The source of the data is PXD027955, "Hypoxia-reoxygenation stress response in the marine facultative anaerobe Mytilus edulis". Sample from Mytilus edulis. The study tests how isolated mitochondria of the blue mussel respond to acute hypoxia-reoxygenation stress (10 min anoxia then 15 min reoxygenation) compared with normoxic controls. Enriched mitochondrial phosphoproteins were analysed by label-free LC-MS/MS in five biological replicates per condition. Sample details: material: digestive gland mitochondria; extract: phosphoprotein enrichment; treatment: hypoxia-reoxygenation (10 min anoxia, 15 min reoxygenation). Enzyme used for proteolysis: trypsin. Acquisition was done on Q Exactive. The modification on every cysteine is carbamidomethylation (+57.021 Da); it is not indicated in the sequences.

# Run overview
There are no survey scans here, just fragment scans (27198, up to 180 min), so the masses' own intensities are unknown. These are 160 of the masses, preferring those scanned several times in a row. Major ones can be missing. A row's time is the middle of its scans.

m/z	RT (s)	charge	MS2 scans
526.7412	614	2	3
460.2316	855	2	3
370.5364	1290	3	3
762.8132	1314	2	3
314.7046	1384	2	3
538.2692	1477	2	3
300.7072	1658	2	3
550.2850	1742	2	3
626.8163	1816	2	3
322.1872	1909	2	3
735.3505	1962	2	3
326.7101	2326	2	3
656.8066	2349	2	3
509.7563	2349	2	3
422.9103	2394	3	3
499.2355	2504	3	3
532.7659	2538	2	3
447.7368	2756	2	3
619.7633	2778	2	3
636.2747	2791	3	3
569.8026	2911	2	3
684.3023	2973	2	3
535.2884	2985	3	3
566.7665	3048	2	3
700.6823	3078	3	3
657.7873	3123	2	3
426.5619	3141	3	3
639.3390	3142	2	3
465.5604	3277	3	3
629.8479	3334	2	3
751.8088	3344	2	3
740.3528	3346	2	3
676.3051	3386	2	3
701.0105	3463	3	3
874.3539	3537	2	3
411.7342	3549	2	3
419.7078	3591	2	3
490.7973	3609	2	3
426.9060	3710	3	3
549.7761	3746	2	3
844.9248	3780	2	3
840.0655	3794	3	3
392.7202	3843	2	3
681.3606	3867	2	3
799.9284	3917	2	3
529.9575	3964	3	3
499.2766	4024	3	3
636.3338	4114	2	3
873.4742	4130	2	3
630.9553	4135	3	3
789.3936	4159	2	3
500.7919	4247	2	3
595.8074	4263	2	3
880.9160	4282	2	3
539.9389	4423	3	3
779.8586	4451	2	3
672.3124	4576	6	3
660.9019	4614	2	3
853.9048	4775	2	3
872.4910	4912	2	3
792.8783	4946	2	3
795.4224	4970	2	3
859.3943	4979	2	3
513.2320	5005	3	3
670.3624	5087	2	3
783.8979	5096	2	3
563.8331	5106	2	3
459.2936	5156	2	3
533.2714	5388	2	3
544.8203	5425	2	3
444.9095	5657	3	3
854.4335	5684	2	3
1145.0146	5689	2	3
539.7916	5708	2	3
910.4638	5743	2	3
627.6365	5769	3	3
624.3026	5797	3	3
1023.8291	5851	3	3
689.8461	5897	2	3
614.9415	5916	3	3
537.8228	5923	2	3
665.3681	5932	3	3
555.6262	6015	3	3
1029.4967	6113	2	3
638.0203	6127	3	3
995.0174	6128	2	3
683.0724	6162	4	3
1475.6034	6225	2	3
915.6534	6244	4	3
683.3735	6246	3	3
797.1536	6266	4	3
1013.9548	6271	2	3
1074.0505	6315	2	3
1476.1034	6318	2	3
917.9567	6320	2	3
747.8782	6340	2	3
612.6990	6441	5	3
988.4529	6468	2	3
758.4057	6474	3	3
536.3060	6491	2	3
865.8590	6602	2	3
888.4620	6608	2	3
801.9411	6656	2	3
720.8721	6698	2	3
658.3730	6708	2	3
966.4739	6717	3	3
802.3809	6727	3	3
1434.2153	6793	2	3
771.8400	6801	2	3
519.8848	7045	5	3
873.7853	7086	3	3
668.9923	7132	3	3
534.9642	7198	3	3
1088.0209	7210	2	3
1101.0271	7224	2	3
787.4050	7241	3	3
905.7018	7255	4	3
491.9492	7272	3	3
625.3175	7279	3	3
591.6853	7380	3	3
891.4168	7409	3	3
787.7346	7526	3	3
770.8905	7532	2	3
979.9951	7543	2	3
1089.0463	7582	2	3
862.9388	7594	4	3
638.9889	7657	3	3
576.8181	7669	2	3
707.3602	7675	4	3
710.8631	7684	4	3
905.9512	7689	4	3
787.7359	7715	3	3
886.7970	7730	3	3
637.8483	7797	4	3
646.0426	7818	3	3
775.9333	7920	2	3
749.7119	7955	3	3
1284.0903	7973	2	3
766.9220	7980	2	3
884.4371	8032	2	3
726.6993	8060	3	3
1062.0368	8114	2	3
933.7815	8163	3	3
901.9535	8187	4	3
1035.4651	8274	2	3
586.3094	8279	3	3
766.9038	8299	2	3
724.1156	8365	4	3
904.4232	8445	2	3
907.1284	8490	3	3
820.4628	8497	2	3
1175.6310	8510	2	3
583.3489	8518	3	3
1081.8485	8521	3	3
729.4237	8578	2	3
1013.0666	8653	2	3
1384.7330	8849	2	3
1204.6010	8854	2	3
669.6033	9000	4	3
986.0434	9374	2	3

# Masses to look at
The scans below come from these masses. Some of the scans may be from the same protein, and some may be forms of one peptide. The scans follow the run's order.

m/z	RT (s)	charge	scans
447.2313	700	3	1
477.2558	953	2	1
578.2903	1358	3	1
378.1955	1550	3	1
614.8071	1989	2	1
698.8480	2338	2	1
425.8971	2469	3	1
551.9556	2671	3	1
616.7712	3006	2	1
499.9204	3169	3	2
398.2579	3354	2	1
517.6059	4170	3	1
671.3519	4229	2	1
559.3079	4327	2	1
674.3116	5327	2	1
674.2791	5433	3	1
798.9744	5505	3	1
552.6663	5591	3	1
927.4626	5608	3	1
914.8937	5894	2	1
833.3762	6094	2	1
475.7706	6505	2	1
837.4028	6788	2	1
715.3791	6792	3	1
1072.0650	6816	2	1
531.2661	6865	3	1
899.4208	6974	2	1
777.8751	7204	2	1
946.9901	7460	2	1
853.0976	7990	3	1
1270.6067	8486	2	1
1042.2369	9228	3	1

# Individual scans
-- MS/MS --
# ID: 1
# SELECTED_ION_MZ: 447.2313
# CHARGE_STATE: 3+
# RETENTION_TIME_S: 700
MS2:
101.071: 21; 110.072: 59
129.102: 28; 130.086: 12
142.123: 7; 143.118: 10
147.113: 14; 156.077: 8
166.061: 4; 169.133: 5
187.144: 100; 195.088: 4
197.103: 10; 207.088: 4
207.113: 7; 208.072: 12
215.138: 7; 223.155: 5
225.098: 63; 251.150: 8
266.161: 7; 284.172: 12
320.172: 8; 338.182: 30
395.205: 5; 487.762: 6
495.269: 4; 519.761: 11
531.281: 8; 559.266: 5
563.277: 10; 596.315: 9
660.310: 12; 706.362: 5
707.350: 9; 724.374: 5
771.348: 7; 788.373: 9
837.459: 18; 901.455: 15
Possible peptides:
- TLSHLQTM(+15.99)QHK (high, 99%)
Identified fragments:
ion	m/z
y1 +K	147.113
y2 +H	284.172
y4 +M(+15.99)Q	559.266
y5 +T	660.310
y6 +Q	788.373
y7 +L	901.455
y8 2+ +H	519.761
y9 2+ +S	563.277
b2 +TL	215.138
y1-H2O	129.102
y1-NH3	130.086
y2-H2O	266.161
y3-NH3	395.205
y4-CH4SO	495.269
y5-CH4SO	596.315
y6-CH4SO	724.374
y6-NH3	771.348
y7-CH4SO	837.459
y8-CH4SO 2+	487.762
y9-CH4SO 2+	531.281
a2	187.144
int. SH-CO	197.103
int. SH-H2O	207.088
int. HL-CO	223.155
int. SH	225.098
int. HL	251.150
int. LSH-H2O	320.172
int. LSH	338.182
imm(Q)	101.071
imm(H)	110.072

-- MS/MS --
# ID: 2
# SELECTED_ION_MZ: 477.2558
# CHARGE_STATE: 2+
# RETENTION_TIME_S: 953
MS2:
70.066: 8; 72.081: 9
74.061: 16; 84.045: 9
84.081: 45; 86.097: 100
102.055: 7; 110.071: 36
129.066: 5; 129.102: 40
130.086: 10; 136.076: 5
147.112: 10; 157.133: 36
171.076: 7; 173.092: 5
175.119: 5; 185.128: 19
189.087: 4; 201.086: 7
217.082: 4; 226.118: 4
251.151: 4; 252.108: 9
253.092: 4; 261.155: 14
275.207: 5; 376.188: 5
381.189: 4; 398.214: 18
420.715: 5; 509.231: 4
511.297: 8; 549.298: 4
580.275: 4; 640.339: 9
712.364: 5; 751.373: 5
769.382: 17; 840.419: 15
Possible peptides:
- LAEEIHNK (high, 99%)
Identified fragments:
ion	m/z
y1 +K	147.112
y2 +N	261.155
y3 +H	398.214
y4 +I	511.297
y5 +E	640.339
y6 +E	769.382
y7 +A	840.419
y7 2+	420.715
b2 +LA	185.128
y1-H2O	129.102
y1-NH3	130.086
y3-NH3	381.189
y6-H2O	751.373
y6-H2O 2+	376.188
a2	157.133
int. AE-CO	173.092
int. AE	201.086
int. IH	251.151
int. HN	252.108
int. EEIH	509.231
imm(E-H2O)	84.045
imm(K-NH3)	84.081
imm(L/I)	86.097
imm(E)	102.055
imm(H)	110.071

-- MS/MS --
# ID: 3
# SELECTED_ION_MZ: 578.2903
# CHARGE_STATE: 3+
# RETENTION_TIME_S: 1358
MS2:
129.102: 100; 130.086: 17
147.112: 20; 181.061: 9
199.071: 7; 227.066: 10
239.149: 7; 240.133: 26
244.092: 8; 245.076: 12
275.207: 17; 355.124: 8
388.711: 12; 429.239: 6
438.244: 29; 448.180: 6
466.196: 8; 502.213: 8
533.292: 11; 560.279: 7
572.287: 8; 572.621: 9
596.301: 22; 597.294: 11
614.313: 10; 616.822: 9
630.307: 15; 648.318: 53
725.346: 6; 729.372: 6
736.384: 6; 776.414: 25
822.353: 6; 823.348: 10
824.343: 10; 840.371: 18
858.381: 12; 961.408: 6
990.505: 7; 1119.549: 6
Possible peptides: unidentified

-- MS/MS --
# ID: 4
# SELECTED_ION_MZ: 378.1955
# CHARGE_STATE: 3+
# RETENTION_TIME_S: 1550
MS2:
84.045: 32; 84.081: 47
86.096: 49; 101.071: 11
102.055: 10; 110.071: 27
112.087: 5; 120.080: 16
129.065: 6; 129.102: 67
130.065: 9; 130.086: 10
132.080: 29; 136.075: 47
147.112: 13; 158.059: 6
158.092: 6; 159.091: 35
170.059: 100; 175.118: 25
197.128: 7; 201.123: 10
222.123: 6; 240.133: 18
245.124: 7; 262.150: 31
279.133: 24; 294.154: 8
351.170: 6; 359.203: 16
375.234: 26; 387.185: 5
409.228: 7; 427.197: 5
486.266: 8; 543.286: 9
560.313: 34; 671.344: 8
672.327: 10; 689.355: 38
Possible peptides:
- WEKEGQLSR (high, 99%)
Identified fragments:
ion	m/z
y1 +R	175.118
y2 +S	262.150
y3 +L	375.234
y5 +GQ	560.313
y6 +E	689.355
y7 2+ +K	409.228
y1-NH3	158.092
y2-NH3	245.124
y4-NH3	486.266
y5-NH3	543.286
y6-H2O	671.344
y6-NH3	672.327
b3-NH3	427.197
int. EKE	387.185
imm(E-H2O)	84.045
imm(K-NH3)	84.081
imm(L/I)	86.096
imm(Q)	101.071
imm(E)	102.055
imm(R-NH3)	112.087
imm(W)	159.091

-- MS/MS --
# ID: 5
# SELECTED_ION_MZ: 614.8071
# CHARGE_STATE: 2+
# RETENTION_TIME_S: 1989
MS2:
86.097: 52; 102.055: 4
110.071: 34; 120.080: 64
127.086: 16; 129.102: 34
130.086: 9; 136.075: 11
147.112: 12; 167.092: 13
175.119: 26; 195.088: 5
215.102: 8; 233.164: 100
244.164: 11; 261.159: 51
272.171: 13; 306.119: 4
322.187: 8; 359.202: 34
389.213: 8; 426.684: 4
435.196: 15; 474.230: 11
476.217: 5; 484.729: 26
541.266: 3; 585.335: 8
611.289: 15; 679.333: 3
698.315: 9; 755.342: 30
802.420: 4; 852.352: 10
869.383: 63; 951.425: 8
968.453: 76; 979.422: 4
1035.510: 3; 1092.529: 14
Possible peptides:
- FIVNGSHDSPR (high, 99%)
Identified fragments:
ion	m/z
y1 +R	175.119
y2 +P	272.171
y3 +S	359.202
y4 +D	474.230
y5 +H	611.289
y6 +S	698.315
y7 +G	755.342
y8 +N	869.383
y8 2+	435.196
y9 +V	968.453
y9 2+	484.729
y10 2+ +I	541.266
b2 +FI	261.159
y8-NH3	852.352
y8-NH3 2+	426.684
y9-NH3	951.425
y9-NH3 2+	476.217
a2	233.164
imm(L/I)	86.097
imm(H)	110.071
imm(F)	120.080

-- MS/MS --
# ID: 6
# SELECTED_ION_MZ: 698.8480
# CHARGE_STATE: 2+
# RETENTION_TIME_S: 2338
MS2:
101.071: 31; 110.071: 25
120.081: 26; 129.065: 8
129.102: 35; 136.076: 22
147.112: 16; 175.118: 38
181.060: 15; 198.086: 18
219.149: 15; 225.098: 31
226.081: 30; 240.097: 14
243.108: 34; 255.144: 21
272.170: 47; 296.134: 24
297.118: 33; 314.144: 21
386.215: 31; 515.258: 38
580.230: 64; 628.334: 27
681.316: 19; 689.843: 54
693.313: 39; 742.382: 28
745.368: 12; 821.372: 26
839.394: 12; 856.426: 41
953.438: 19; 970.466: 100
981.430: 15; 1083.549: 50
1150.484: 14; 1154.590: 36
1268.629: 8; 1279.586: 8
Possible peptides:
- QNALNNNIENPR (high, 99%)
Identified fragments:
ion	m/z
y1 +R	175.118
y2 +P	272.170
y3 +N	386.215
y4 +E	515.258
y5 +I	628.334
y6 +N	742.382
y7 +N	856.426
y8 +N	970.466
y9 +L	1083.549
y10 +A	1154.590
y11 +N	1268.629
b2 +QN	243.108
b3 +A	314.144
y2-NH3	255.144
y7-NH3	839.394
y8-NH3	953.438
b2-H2O	225.098
b2-NH3	226.081
b3-H2O	296.134
b3-NH3	297.118
a1	101.071
precursor-H2O 2+	689.843

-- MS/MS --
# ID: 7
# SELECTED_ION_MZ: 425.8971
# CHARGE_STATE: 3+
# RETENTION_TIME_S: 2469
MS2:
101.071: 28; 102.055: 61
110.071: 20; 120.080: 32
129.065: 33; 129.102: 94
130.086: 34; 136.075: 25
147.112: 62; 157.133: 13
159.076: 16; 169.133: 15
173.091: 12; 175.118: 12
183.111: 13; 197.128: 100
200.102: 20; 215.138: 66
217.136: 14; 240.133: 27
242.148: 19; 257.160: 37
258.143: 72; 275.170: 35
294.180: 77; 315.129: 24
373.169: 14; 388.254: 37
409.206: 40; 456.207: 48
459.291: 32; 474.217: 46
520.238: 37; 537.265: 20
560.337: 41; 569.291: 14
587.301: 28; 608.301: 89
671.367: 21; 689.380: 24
Possible peptides:
- KEDTLETAIQK (high, 99%)
Identified fragments:
ion	m/z
y1 +K	147.112
y2 +Q	275.170
y3 +I	388.254
y4 +A	459.291
y5 +T	560.337
y6 +E	689.380
b2 +KE	258.143
b3 +D	373.169
b4 +T	474.217
b5 +L	587.301
y1-H2O	129.102
y1-NH3	130.086
y2-H2O	257.160
y6-H2O	671.367
b2-H2O	240.133
b4-H2O	456.207
b5-H2O	569.291
imm(Q)	101.071
imm(E)	102.055

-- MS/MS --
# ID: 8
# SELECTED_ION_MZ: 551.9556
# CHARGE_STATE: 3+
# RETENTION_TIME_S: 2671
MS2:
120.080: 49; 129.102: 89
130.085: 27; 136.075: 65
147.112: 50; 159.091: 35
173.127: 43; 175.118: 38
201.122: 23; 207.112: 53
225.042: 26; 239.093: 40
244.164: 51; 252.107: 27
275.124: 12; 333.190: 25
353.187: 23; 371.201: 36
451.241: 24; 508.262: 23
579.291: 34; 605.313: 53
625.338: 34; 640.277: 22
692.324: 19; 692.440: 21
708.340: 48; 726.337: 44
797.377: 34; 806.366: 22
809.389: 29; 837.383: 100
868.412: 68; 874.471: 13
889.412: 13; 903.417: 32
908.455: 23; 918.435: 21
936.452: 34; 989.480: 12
Possible peptides:
- RFFQEEVLPHHSK (high, 99%)
Identified fragments:
ion	m/z
y1 +K	147.112
y3 +HS	371.201
y4 +H	508.262
y5 +P	605.313
b3 +RFF	451.241
b5 +QE	708.340
b6 +E	837.383
b7 +V	936.452
y1-H2O	129.102
y1-NH3	130.085
y3-H2O	353.187
b7-H2O	918.435
a6	809.389
a7	908.455
imm(F)	120.080

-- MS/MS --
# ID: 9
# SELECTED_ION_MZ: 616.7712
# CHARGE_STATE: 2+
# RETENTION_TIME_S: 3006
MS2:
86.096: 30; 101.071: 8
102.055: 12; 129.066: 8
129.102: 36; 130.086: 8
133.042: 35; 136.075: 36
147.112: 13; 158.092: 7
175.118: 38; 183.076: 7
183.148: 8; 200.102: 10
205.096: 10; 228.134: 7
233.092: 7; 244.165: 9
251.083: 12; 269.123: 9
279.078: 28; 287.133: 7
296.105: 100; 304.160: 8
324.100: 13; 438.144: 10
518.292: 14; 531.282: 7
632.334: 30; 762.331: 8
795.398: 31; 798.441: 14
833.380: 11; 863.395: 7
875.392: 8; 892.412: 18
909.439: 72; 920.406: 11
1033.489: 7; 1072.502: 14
Possible peptides:
- CYNYNTLER (high, 99%)
Identified fragments:
ion	m/z
y1 +R	175.118
y2 +E	304.160
y4 +TL	518.292
y5 +N	632.334
y6 +Y	795.398
y7 +N	909.439
y8 +Y	1072.502
b2 +CY	324.100
b3 +N	438.144
y1-NH3	158.092
y2-NH3	287.133
y7-NH3	892.412
a1	133.042
a2	296.105
imm(L/I)	86.096
imm(E)	102.055
imm(Y)	136.075

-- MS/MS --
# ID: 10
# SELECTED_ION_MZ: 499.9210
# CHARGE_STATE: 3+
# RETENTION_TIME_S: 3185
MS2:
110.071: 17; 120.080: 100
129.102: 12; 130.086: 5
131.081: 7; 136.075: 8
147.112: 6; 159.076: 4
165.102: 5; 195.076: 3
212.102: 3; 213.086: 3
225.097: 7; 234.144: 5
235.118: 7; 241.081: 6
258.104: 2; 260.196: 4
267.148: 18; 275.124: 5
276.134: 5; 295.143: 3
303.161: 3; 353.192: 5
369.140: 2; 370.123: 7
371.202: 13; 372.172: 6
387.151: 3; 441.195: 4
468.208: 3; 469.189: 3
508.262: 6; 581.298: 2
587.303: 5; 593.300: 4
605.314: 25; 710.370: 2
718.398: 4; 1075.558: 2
Against scan 8, this peptide measures about 156.10 Da lighter. The peaks in common include scan 8's y1, y3, y4 and y5. Moved by the same mass: scan 8's b3 to 295.143 (b2 here).
Possible peptides:
- FFQEEVLPHHSK (high, 99%)
Identified fragments:
ion	m/z
y1 +K	147.112
y2 +S	234.144
y3 +H	371.202
y4 +H	508.262
y5 +P	605.314
y5 2+	303.161
y6 +L	718.398
y9 +EEV	1075.558
b2 +FF	295.143
y1-H2O	129.102
y1-NH3	130.086
y3-H2O	353.192
y5-H2O	587.303
y10-H2O 2+	593.300
a2	267.148
int. HS	225.097
int. PH	235.118
int. HH	275.124
int. FQ	276.134
int. QEE-H2O	369.140
int. QEE	387.151
imm(H)	110.071
imm(F)	120.080

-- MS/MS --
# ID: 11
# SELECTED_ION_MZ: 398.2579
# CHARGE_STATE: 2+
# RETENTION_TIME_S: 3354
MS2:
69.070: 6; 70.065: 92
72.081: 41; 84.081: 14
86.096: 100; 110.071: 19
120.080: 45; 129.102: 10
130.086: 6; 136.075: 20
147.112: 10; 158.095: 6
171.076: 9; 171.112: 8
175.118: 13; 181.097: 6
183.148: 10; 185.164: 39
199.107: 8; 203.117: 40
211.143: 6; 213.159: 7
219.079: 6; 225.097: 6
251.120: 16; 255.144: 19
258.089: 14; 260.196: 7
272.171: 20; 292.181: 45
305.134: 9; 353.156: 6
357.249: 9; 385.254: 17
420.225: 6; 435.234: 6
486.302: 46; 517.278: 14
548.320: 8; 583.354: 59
Possible peptides:
- VLPTIPR (medium, 80%)
Identified fragments:
ion	m/z
y1 +R	175.118
y2 +P	272.171
y3 +I	385.254
y4 +T	486.302
y5 +P	583.354
y5 2+	292.181
b2 +VL	213.159
y2-NH3	255.144
a2	185.164
int. PT-CO	171.112
int. PT-H2O	181.097
int. LP-CO	183.148
int. PT	199.107
int. LP	211.143
imm(P)	70.065
imm(V)	72.081
imm(L/I)	86.096

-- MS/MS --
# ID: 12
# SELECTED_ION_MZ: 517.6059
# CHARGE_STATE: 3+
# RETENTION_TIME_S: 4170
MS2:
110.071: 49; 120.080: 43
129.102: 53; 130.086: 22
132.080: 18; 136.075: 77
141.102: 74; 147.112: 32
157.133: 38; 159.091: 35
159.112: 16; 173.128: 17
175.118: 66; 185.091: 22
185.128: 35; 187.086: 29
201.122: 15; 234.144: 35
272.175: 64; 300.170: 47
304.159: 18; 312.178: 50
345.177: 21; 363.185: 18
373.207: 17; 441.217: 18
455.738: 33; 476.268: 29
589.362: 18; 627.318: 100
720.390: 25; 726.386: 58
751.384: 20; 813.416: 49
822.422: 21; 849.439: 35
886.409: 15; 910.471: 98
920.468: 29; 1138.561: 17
Possible peptides:
- LWIGGNPSVSVEHR (high, 99%)
Identified fragments:
ion	m/z
y1 +R	175.118
y2 +H	312.178
y3 +E	441.217
y5 +SV	627.318
y6 +V	726.386
y7 +S	813.416
y8 +P	910.471
y8 2+	455.738
y11 +GGN	1138.561
b2 +LW	300.170
a2	272.175
int. PS	185.091
int. SVSV	373.207
imm(H)	110.071
imm(W)	159.091

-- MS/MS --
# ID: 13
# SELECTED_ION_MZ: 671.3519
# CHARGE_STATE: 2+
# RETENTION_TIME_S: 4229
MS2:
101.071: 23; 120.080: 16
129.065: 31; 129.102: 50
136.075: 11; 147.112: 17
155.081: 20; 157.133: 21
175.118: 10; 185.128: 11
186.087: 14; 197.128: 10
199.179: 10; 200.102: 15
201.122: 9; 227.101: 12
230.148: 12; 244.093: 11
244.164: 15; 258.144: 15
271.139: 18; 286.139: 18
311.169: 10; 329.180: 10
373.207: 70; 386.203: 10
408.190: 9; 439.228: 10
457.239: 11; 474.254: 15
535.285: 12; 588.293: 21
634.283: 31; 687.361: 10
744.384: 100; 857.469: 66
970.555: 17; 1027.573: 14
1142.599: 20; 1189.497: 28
Possible peptides:
- AGAN(+0.98)GLLGVNTPEK (high, 99%)
Identified fragments:
ion	m/z
y1 +K	147.112
y3 +PE	373.207
y4 +T	474.254
y5 +N	588.293
y6 +V	687.361
y7 +G	744.384
y8 +L	857.469
y9 +L	970.555
y10 +G	1027.573
y11 +N(+0.98)	1142.599
b2 +AG	129.065
b3 +A	200.102
y1-H2O	129.102
y2-H2O	258.144
a2	101.071
int. PE	227.101
int. GAN(+0.98)	244.093
int. GVN	271.139
int. N(+0.98)GL	286.139

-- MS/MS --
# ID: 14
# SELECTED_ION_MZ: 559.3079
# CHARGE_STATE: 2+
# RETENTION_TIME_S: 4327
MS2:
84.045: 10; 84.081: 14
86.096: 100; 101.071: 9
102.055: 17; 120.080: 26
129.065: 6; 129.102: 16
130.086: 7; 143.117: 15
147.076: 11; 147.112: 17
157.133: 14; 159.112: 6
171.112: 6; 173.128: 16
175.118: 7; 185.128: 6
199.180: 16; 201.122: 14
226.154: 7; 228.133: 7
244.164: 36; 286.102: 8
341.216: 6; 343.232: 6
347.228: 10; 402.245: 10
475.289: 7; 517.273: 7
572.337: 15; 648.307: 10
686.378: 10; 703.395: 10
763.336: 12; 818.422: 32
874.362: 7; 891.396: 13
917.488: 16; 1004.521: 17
Possible peptides:
- LSVDEVQSLK (high, 99%)
Identified fragments:
ion	m/z
y1 +K	147.112
y3 +SL	347.228
y4 +Q	475.289
y6 +EV	703.395
y7 +D	818.422
y8 +V	917.488
y9 +S	1004.521
b2 +LS	201.122
y1-H2O	129.102
y1-NH3	130.086
a2	173.128
int. VQ	228.133
imm(E-H2O)	84.045
imm(K-NH3)	84.081
imm(L/I)	86.096
imm(Q)	101.071
imm(E)	102.055

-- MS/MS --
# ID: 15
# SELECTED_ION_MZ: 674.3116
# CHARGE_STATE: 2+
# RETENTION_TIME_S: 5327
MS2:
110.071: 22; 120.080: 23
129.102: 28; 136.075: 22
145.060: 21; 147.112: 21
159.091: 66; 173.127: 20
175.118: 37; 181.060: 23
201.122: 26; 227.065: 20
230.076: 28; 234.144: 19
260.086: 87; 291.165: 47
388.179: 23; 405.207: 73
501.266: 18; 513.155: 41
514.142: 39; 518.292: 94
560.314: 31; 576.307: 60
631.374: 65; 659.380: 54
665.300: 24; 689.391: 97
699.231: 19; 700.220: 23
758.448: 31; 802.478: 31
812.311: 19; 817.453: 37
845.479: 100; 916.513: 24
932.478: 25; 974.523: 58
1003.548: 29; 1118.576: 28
Possible peptides:
- QDGDDWILNGSK (high, 99%)
Identified fragments:
ion	m/z
y1 +K	147.112
y2 +S	234.144
y3 +G	291.165
y4 +N	405.207
y5 +L	518.292
y6 +I	631.374
y7 +W	817.453
y8 +D	932.478
y1-H2O	129.102
y4-NH3	388.179
y5-NH3	501.266
b2-NH3	227.065
b5-H2O	513.155
b5-NH3	514.142
b6-H2O	699.231
b6-NH3	700.220
b7-H2O	812.311
precursor-H2O 2+	665.300
imm(W)	159.091
Likely co-fragmented peptide: SGDLESVVNGTIR, 2+, precursor 673.85. Ions: b2 145.060, y1 175.118, b3 260.086, y5 560.314, y6 659.380, y7 758.448, y8 845.479, y9 974.523

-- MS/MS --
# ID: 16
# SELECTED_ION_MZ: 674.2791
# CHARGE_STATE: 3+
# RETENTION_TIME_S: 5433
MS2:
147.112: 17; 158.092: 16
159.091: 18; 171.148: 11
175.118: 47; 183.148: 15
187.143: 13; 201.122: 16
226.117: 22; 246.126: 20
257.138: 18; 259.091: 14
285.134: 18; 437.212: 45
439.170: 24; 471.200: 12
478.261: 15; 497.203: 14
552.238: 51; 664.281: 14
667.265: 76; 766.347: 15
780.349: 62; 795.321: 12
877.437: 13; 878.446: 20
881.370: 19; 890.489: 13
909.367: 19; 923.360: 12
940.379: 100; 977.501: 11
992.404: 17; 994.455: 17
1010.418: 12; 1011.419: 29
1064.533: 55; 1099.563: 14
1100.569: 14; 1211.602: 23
Possible peptides:
- WDHPQMNTACLDDFDR (high, 99%)
Identified fragments:
ion	m/z
y1 +R	175.118
y3 +FD	437.212
y4 +D	552.238
y5 +D	667.265
y6 +L	780.349
y7 +C	940.379
y8 +A	1011.419
b3 +WDH	439.170
b5 +PQ	664.281
b6 +M	795.321
b7 +N	909.367
b8 +T	1010.418
y1-NH3	158.092
y7-NH3	923.360
b8-H2O	992.404
a7	881.370
int. PQ	226.117
int. PQMN	471.200
imm(W)	159.091

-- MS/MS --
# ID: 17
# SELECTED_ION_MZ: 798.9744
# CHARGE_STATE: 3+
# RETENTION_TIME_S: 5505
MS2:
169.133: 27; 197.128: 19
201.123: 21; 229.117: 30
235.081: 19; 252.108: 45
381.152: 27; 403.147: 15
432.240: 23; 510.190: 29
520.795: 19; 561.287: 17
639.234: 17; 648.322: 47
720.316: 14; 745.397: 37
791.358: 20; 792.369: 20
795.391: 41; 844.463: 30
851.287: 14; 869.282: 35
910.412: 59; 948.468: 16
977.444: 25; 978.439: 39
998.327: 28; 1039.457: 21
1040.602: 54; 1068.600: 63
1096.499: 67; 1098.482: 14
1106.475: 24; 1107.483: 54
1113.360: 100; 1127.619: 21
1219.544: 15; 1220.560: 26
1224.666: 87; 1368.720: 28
Possible peptides:
- NHEEEDDEDWGEDFSEDAVK (high, 99%)
Identified fragments:
ion	m/z
y4	432.240
y5 +E	561.287
y6 +S	648.322
y7 +F	795.391
y8 +D	910.412
y9 +E	1039.457
y10 +G	1096.499
b2 +NH	252.108
b3 +E	381.152
b4 +E	510.190
b5 +E	639.234
b7 +DD	869.282
b8 +E	998.327
b9 +D	1113.360
b2-NH3	235.081
b7-H2O	851.287
int. SEDA	403.147

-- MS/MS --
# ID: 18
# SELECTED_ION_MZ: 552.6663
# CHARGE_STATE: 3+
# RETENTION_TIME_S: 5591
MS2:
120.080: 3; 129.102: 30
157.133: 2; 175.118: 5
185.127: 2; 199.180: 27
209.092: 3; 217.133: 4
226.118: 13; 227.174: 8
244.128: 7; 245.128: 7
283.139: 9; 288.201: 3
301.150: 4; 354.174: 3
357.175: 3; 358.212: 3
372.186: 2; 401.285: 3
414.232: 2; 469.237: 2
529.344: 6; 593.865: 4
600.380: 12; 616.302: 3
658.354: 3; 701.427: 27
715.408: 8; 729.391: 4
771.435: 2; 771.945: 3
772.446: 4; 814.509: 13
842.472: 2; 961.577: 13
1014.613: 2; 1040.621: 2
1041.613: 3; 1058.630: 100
Possible peptides:
- ALLGDKKIVIESEIK (very low, 30%)
- LIM(+15.99)NGKGPEAVKLIR via the M+1 peak (very low, 20%)
The fragments do not clearly separate these candidates.
Identified fragments for the first candidate:
ion	m/z
y9	1058.630
y10 2+ +K	593.865
b2 +AL	185.127
y1-H2O	129.102
y9-H2O	1040.621
y9-NH3	1041.613
a2	157.133
int. GDK	301.150
int. LGDK	414.232

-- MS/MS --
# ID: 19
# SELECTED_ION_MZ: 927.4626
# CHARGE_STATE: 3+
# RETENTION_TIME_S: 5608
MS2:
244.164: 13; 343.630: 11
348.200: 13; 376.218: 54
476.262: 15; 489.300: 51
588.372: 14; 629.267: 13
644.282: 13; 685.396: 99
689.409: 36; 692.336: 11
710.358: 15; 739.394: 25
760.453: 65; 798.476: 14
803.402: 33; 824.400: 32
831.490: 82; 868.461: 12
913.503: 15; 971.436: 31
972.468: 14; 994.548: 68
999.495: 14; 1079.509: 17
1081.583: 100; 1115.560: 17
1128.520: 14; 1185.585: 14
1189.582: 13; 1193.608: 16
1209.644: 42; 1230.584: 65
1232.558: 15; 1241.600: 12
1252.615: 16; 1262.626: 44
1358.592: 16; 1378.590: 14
Possible peptides:
- LVPLHQSFGGM(+15.99)SGDGAQSYAATVISAAK via the M+1 peak (fairly high, 85%)
Identified fragments:
ion	m/z
y4	376.218
y5 +I	489.300
y6 +V	588.372
y7 +T	689.409
y8 +A	760.453
y9 +A	831.490
y10 +Y	994.548
y11 +S	1081.583
y12 +Q	1209.644
b12-H2O	1252.615
int. PLH	348.200
int. PLHQ	476.262
int. PLHQSF	710.358

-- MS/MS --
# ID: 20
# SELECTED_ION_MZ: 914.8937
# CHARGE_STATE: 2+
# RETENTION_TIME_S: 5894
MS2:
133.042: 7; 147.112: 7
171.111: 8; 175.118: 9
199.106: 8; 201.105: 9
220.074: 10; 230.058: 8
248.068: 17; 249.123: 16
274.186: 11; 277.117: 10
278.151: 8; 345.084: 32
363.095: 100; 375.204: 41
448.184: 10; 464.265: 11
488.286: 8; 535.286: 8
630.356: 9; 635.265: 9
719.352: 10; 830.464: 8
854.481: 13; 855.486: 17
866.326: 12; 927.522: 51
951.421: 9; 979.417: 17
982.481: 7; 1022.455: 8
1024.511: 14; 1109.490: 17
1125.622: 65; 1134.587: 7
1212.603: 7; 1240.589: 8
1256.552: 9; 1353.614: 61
Possible peptides:
- CSDLPFSSTDCALPMK (high, 99%)
Identified fragments:
ion	m/z
y1 +K	147.112
y2 +M	278.151
y3 +P	375.204
y4 +L	488.286
y6 +CA	719.352
y9 +STD	1022.455
y10 +S	1109.490
y11 +F	1256.552
y12 +P	1353.614
b2 +CS	248.068
b3 +D	363.095
b2-H2O	230.058
b3-H2O	345.084
a1	133.042
a2	220.074
int. PFSSTD	635.265
Likely co-fragmented peptide: EFTPPPDKGGVFENTPTPSLQVEVR, 3+, precursor 914.47. Ions: y1 175.118, y2 274.186, b2 277.117, y5 630.356, y7 830.464, y8 927.522, y10 1125.622

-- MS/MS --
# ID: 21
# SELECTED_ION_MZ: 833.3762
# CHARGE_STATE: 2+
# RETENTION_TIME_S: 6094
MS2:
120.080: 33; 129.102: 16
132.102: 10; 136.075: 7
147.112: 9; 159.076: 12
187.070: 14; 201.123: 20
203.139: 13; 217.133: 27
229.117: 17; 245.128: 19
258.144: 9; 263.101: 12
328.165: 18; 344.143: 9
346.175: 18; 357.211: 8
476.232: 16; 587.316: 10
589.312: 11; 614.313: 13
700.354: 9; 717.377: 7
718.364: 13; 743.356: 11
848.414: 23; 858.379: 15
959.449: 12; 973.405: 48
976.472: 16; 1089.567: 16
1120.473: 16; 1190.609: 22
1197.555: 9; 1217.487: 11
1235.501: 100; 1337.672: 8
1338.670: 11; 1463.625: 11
Possible peptides:
- KVEQEEDDFDIDAI (high, 99%)
Identified fragments:
ion	m/z
y1 +I	132.102
y2 +A	203.139
b3 +KVE	357.211
b5 +QE	614.313
b6 +E	743.356
b7 +D	858.379
b8 +D	973.405
b9 +F	1120.473
b10 +D	1235.501
b12 +ID	1463.625
b10-H2O	1217.487
int. DA-CO	159.076
int. DA	187.070
int. VE-CO	201.123
int. VE	229.117
int. DF	263.101
int. DID	344.143
imm(F)	120.080
Likely co-fragmented peptide: ETPFTLQMQIAEEK, 2+, precursor 832.91. Ions: y1 147.112, y4 476.232, y6 717.377, y7 848.414, y8 976.472, y10 1190.609, y11 1337.672

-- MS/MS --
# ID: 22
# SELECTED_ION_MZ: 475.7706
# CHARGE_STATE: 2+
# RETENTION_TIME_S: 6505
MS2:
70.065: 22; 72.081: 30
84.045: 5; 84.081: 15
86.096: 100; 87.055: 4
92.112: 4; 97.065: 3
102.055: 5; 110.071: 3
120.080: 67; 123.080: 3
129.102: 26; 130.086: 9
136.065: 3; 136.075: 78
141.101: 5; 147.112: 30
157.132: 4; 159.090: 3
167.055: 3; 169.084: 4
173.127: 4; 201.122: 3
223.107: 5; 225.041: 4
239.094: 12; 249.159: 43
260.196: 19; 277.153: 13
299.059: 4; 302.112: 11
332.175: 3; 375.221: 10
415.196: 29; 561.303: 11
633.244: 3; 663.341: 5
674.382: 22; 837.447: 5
Possible peptides:
- LYLWDIK (high, 99%)
Identified fragments:
ion	m/z
y1 +K	147.112
y2 +I	260.196
y3 +D	375.221
y4 +W	561.303
y5 +L	674.382
y6 +Y	837.447
b2 +LY	277.153
y1-H2O	129.102
y1-NH3	130.086
a2	249.159
int. WD	302.112
int. LWD	415.196
imm(K-NH3)	84.081
imm(L/I)	86.096
imm(Y)	136.075
imm(W)	159.090

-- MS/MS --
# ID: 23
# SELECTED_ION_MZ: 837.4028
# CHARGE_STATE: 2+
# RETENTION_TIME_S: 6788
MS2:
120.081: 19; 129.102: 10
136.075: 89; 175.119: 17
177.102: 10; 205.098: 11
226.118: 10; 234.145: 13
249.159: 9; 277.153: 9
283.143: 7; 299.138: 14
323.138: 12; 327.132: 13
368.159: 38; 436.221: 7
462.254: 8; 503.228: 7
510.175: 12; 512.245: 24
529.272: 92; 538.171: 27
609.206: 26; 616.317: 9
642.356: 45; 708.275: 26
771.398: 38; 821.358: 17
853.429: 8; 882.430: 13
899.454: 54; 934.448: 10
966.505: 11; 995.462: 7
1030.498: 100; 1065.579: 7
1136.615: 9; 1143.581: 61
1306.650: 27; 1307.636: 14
Possible peptides:
- GFYYLMQELPQER (high, 99%)
Identified fragments:
ion	m/z
y1 +R	175.119
y4 +PQE	529.272
y5 +L	642.356
y6 +E	771.398
y7 +Q	899.454
y8 +M	1030.498
y9 +L	1143.581
y10 +Y	1306.650
b2 +GF	205.098
b3 +Y	368.159
y4-NH3	512.245
y7-NH3	882.430
a2	177.102
int. PQ	226.118
int. YL-CO	249.159
int. YL	277.153
int. YY-CO	299.138
int. YY	327.132
imm(F)	120.081
imm(Y)	136.075

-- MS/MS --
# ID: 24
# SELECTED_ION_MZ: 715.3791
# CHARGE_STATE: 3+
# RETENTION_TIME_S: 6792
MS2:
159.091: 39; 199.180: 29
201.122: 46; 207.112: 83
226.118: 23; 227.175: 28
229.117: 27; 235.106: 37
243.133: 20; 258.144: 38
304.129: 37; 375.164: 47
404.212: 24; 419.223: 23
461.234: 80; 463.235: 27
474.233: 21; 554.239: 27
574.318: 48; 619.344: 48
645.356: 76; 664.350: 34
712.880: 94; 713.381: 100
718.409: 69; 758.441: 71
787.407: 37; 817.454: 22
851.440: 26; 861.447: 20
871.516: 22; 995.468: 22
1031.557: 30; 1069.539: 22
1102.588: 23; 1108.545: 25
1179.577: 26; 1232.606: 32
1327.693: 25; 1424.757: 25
Possible peptides:
- SFSAVINPPQACILAIGGAEK via the M+1 peak (high, 98%)
Identified fragments:
ion	m/z
y4	404.212
y5 +G	461.234
y6 +I	574.318
y7 +A	645.356
y8 +L	758.441
y9 +I	871.516
y10 +C	1031.557
y11 +A	1102.588
y13 +PQ	1327.693
y13 2+	664.350
y14 +P	1424.757
y14 2+	712.880
b2 +SF	235.106
y2-H2O	258.144
y16-H2O 2+	817.454
b3-H2O	304.129
b4-H2O	375.164
b5-H2O	474.233
a2	207.112
int. IL-CO	199.180
int. PQ	226.118
int. IL	227.175
int. PPQAC	554.239
y14 2+ isotope	713.381

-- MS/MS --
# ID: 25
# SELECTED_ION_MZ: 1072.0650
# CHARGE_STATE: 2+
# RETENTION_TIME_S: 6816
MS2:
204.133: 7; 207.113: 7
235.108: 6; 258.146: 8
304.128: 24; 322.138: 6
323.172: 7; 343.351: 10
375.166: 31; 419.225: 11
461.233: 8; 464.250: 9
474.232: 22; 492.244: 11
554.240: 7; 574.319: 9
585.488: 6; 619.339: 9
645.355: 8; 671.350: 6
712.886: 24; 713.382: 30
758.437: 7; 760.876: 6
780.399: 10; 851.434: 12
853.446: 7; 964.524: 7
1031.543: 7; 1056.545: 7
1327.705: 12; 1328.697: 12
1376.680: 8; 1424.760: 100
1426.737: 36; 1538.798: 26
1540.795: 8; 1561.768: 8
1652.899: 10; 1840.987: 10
Possible peptides:
- SFSAVINPPQACILAIGGAEK (high, 99%)
Identified fragments:
ion	m/z
y5	461.233
y6 +I	574.319
y7 +A	645.355
y8 +L	758.437
y10 +CI	1031.543
y13 +PQA	1327.705
y14 +P	1424.760
y14 2+	712.886
y15 +N	1538.798
b2 +SF	235.108
b3 +S	322.138
b5 +AV	492.244
y2-H2O	258.146
b3-H2O	304.128
b4-H2O	375.166
b5-H2O	474.232
a2	207.113
a5	464.250
int. PPQ	323.172
int. PPQAC	554.240
y14 2+ isotope	713.382
y13 isotope	1328.697

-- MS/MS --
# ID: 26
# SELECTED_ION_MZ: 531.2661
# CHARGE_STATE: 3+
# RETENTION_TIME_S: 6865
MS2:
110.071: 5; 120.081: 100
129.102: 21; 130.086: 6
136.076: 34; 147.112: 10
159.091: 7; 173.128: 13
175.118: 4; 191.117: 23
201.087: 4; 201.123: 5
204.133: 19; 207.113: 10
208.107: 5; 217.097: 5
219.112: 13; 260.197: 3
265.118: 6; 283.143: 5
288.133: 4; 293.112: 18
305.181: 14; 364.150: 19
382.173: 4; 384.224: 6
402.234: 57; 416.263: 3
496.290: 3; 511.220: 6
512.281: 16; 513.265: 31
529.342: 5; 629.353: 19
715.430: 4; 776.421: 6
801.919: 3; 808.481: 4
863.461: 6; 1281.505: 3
Possible peptides:
- AFYEAFSFVQPTGK (high, 99%)
Identified fragments:
ion	m/z
y1 +K	147.112
y2 +G	204.133
y3 +T	305.181
y4 +P	402.234
y6 +VQ	629.353
y7 +F	776.421
y8 +S	863.461
b2 +AF	219.112
b3 +Y	382.173
b4 +E	511.220
y1-H2O	129.102
y1-NH3	130.086
y4-H2O	384.224
y5-H2O	512.281
y5-NH3	513.265
a2	191.117
int. EA	201.087
int. YE-CO	265.118
int. YE	293.112
int. YEA	364.150
imm(F)	120.081
imm(Y)	136.076

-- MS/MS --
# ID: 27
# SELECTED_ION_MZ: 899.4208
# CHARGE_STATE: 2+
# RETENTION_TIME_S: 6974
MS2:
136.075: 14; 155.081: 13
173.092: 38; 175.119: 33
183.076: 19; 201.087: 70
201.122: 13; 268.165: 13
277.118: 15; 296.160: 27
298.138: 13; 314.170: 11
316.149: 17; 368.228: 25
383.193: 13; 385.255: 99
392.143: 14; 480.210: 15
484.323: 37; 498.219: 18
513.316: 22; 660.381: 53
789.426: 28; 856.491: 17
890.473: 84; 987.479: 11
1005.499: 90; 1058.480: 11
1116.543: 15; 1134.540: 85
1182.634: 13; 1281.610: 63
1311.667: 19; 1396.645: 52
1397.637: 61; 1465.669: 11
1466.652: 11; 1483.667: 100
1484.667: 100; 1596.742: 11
Possible peptides:
- EALSDFEDTEFQPLR via the M+1 peak (high, 99%)
Identified fragments:
ion	m/z
y1 +R	175.119
y3 +PL	385.255
y4 +Q	513.316
y5 +F	660.381
y6 +E	789.426
y7 +T	890.473
y8 +D	1005.499
y9 +E	1134.540
y10 +F	1281.610
y11 +D	1396.645
y12 +S	1483.667
y13 +L	1596.742
b2 +EA	201.087
b3 +L	314.170
y3-NH3	368.228
y8-H2O	987.479
y12-H2O	1465.669
y12-NH3	1466.652
b2-H2O	183.076
b3-H2O	296.160
b4-H2O	383.193
b5-H2O	498.219
a2	173.092
int. LS	201.122
int. FE	277.118
int. LSD-H2O	298.138
int. LSD	316.149
int. DFE	392.143
y11 isotope	1397.637
y12 isotope	1484.667

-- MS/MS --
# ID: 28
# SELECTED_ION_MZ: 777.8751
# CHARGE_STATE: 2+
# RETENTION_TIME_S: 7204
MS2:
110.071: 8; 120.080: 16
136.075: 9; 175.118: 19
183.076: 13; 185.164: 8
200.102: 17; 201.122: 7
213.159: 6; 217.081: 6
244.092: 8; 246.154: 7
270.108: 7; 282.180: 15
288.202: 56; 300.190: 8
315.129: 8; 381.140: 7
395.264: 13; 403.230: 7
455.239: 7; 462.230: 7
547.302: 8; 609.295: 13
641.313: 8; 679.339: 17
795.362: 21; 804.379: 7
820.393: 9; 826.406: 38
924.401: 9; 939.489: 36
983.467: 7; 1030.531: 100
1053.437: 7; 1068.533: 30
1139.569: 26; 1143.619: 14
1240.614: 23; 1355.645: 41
Possible peptides:
- AQDTAELFFEDIR (high, 99%)
Identified fragments:
ion	m/z
y1 +R	175.118
y2 +I	288.202
y3 +D	403.230
y5 +FE	679.339
y6 +F	826.406
y7 +L	939.489
y8 +E	1068.533
y9 +A	1139.569
y10 +T	1240.614
y11 +D	1355.645
b2 +AQ	200.102
b3 +D	315.129
b2-NH3	183.076
int. DT	217.081
int. QD	244.092
imm(F)	120.080

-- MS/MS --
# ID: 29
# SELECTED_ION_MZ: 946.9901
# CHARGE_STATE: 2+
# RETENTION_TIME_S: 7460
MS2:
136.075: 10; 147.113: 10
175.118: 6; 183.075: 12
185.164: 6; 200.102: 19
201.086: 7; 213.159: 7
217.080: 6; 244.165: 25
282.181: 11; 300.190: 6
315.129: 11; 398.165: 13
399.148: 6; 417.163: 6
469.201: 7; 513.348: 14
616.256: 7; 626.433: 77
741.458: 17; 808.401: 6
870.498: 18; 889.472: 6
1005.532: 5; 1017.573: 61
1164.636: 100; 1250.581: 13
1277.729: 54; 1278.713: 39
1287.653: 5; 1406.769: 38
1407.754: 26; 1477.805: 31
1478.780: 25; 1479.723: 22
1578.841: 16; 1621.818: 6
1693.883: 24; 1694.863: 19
Compared with scan 28, the neutral mass is about 338.23 Da heavier. The peaks in common include that scan's b2 and b3. Shifted by that mass: scan 28's y1 to 513.348 (y4 here), y2 to 626.433 (y5 here), y3 to 741.458 (y6 here), y5 to 1017.573 (y8 here), y6 to 1164.636 (y9 here).
Possible peptides:
- AQDTAELFFEDIRLPK (high, 99%)
Identified fragments:
ion	m/z
y1 +K	147.113
y2 +P	244.165
y4 +RL	513.348
y5 +I	626.433
y6 +D	741.458
y7 +E	870.498
y8 +F	1017.573
y9 +F	1164.636
y10 +L	1277.729
y11 +E	1406.769
y12 +A	1477.805
y13 +T	1578.841
y14 +D	1693.883
b2 +AQ	200.102
b3 +D	315.129
b6 +TAE	616.256
b2-NH3	183.075
b4-H2O	398.165
b4-NH3	399.148
b5-H2O	469.201
int. AE	201.086
int. DT	217.080
int. DTAE	417.163

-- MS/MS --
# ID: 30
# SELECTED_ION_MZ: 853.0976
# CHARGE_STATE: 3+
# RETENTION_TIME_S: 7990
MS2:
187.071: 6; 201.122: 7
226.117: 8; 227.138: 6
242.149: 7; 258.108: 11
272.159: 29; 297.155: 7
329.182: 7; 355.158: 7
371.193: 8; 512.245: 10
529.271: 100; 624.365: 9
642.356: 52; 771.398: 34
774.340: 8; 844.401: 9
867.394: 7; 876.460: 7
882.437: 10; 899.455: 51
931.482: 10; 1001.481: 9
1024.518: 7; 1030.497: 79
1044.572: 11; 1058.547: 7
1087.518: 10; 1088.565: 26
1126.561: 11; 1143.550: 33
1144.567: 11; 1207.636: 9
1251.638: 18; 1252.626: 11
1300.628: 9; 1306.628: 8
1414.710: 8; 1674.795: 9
Relative to scan 23, this peptide measures about 883.48 Da heavier. The peaks in common include that scan's y4, y6, y7, y8 and y10. Shifted by that mass: that scan's b2 to 1088.565 (b11 here), b3 to 1251.638 (b12 here).
Possible peptides:
- SALLGEANKGFYYLMQELPQER (fairly high, 90%)
Identified fragments:
ion	m/z
y4	529.271
y6 +EL	771.398
y7 +Q	899.455
y8 +M	1030.497
y10 +YL	1306.628
y19 2+	1143.550
b3 +SAL	272.159
b7	642.356
b11	1088.565
b12 +Y	1251.638
b13 +Y	1414.710
y4-NH3	512.245
y7-NH3	882.437
y9-NH3	1126.561
int. GE	187.071
int. PQ	226.117
int. QE	258.108
int. PQE	355.158
int. QEL	371.193

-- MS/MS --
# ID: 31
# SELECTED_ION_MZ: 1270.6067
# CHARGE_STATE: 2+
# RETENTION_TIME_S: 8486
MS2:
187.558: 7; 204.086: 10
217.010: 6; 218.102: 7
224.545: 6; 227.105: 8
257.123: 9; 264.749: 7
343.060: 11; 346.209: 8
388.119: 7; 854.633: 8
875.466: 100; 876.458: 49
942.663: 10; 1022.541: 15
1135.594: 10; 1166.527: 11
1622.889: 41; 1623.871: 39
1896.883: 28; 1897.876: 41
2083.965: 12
Possible peptides:
- AANSLADPEEYENLFPGFVEAQK via the M+1 peak (low, 50%)
- AANSLADPEEYEN(+0.98)LFPGFVEAQK (low, 40%)
The extra dalton could be deamidation or an isotope peak.
Identified fragments for the first candidate:
ion	m/z
y3 +AQK	346.209
y8	875.466
y9 +F	1022.541
y10 +L	1135.594
y16	1896.883
b3 +AAN	257.123
y16 isotope	1897.876

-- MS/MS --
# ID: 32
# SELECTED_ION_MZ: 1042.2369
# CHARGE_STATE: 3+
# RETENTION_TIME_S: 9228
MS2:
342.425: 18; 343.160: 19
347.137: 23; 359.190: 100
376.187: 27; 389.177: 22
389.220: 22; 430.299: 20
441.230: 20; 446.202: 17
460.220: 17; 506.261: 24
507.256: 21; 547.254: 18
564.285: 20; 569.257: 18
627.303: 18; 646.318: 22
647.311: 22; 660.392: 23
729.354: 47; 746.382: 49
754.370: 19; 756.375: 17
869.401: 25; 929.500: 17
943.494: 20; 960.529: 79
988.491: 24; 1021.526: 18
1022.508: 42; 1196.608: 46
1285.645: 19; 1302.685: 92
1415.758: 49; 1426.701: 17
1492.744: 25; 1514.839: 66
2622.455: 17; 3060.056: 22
Possible peptides:
- YGPVFTVSLGPYQTVVLNDINSVTEALVK via the M+1 peak (fairly high, 90%)
Identified fragments:
ion	m/z
y4	430.299
y6 +TE	660.392
y9 +NSV	960.529
y12 +NDI	1302.685
y13 +L	1415.758
y14 +V	1514.839
b5	564.285
b10	1021.526
y9-NH3	943.494
y12-NH3	1285.645
b6-H2O	647.311
b7-H2O	746.382
b14-H2O	1492.744
int. LND	343.160
int. PYQ	389.177
int. GPYQ	446.202

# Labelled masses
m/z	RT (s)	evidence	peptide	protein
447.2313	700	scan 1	TLSHLQTM(+15.99)QHK	Long-chain specific acyl-CoA dehydrogenase, mitochondrial (A0A8S3TNH9)
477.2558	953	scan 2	LAEEIHNK	Eukaryotic translation initiation factor 5 (A0A8S3QMP5)
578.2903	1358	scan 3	unlabelled	-
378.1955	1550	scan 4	WEKEGQLSR	Long-chain specific acyl-CoA dehydrogenase, mitochondrial (A0A8S3TNH9)
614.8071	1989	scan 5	FIVNGSHDSPR	Eukaryotic translation initiation factor 5 (A0A8S3QMP5)
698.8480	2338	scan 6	QNALNNNIENPR	Breast carcinoma-amplified sequence 3,Breast carcinoma-amplified sequence 3 homolog (A0A8S3RC79)
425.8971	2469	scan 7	KEDTLETAIQK	TROVE2 (A0A8S3SBJ0)
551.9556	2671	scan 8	RFFQEEVLPHHSK	Long-chain specific acyl-CoA dehydrogenase, mitochondrial (A0A8S3TNH9)
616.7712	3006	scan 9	CYNYNTLER	Coatomer subunit beta' (A0A8S3QQF2)
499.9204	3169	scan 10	FFQEEVLPHHSK	Long-chain specific acyl-CoA dehydrogenase, mitochondrial (A0A8S3TNH9)
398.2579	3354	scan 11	VLPTIPR (uncertain)	Coatomer subunit beta' (A0A8S3QQF2), if the peptide is right
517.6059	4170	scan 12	LWIGGNPSVSVEHR	Breast carcinoma-amplified sequence 3,Breast carcinoma-amplified sequence 3 homolog (A0A8S3RC79)
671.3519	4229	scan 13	AGAN(+0.98)GLLGVNTPEK	Long-chain specific acyl-CoA dehydrogenase, mitochondrial (A0A8S3TNH9)
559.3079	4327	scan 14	LSVDEVQSLK	Uncharacterized protein (A0A8S3UJC4)
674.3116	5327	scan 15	QDGDDWILNGSK	Long-chain specific acyl-CoA dehydrogenase, mitochondrial (A0A8S3TNH9)
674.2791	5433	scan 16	WDHPQMNTACLDDFDR	cAMP-dependent protein kinase (A0A8S3Q8I4)
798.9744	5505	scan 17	NHEEEDDEDWGEDFSEDAVK	Eukaryotic translation initiation factor 5 (A0A8S3QMP5)
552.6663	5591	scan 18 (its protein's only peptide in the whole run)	ALLGDKKIVIESEIK (only a guess)	ARL13B (A0A8S3SJ65), if the peptide is right (rests on one peptide)
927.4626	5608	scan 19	LVPLHQSFGGM(+15.99)SGDGAQSYAATVISAAK via the M+1 peak	Breast carcinoma-amplified sequence 3,Breast carcinoma-amplified sequence 3 homolog (A0A8S3RC79)
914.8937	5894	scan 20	CSDLPFSSTDCALPMK	TROVE2 (A0A8S3SBJ0)
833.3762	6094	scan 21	KVEQEEDDFDIDAI	Eukaryotic translation initiation factor 5 (A0A8S3QMP5)
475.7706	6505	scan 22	LYLWDIK	cAMP-dependent protein kinase (A0A8S3Q8I4)
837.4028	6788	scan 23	GFYYLMQELPQER	Long-chain specific acyl-CoA dehydrogenase, mitochondrial (A0A8S3TNH9)
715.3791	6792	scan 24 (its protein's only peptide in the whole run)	SFSAVINPPQACILAIGGAEK via the M+1 peak	DLAT (A0A8S3TYU9) (rests on one peptide)
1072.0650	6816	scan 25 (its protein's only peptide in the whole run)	SFSAVINPPQACILAIGGAEK	DLAT (A0A8S3TYU9) (rests on one peptide)
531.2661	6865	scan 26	AFYEAFSFVQPTGK	TROVE2 (A0A8S3SBJ0)
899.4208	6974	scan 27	EALSDFEDTEFQPLR via the M+1 peak	Uncharacterized protein (A0A8S3UJC4)
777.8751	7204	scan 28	AQDTAELFFEDIR	Long-chain specific acyl-CoA dehydrogenase, mitochondrial (A0A8S3TNH9)
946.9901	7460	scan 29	AQDTAELFFEDIRLPK	Long-chain specific acyl-CoA dehydrogenase, mitochondrial (A0A8S3TNH9)
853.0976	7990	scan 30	SALLGEANKGFYYLMQELPQER	Long-chain specific acyl-CoA dehydrogenase, mitochondrial (A0A8S3TNH9)
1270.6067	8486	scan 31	AANSLADPEEYENLFPGFVEAQK via the M+1 peak (uncertain)	Coatomer subunit beta' (A0A8S3QQF2)
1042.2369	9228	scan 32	YGPVFTVSLGPYQTVVLNDINSVTEALVK via the M+1 peak	Steroid 21-hydroxylase (A0A8S3THV2)

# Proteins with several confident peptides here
- Scans 1, 4, 8, 10, 13, 15, 23, 28, 29 and 30: 10 peptides of Long-chain specific acyl-CoA dehydrogenase, mitochondrial (MEDL_44626, A0A8S3TNH9). These scans cover residues 73-94, 100-113, 197-208, 262-299 and 330-340 of its 436 residues.
- Scans 2, 5, 17 and 21: 4 peptides of Eukaryotic translation initiation factor 5 (MEDL_11671, A0A8S3QMP5). These scans cover residues 78-88, 208-227, 374-381 and 427-440 of its 440 residues.
- Scans 6, 12 and 19: 3 peptides of Breast carcinoma-amplified sequence 3,Breast carcinoma-amplified sequence 3 homolog (MEDL_20524, A0A8S3RC79). These scans cover residues 238-265, 490-501 and 556-569 of its 1376 residues.
- Scans 7, 20 and 26: 3 peptides of TROVE2 (MEDL_31790, A0A8S3SBJ0). These scans cover residues 374-387 and 445-471 of its 640 residues.
- Scans 9 and 31: 2 peptides of Coatomer subunit beta' (MEDL_13517, A0A8S3QQF2). These scans cover residues 83-91 and 747-769 of its 916 residues. Scan 11 may belong here too.
- Scans 14 and 27: 2 peptides of Uncharacterized protein (MEDL_55663, A0A8S3UJC4). These scans cover residues 44-58 and 385-394 of its 461 residues.
- Scans 16 and 22: 2 peptides of cAMP-dependent protein kinase (MEDL_6156, A0A8S3Q8I4). These scans cover residues 75-81 and 95-110 of its 415 residues.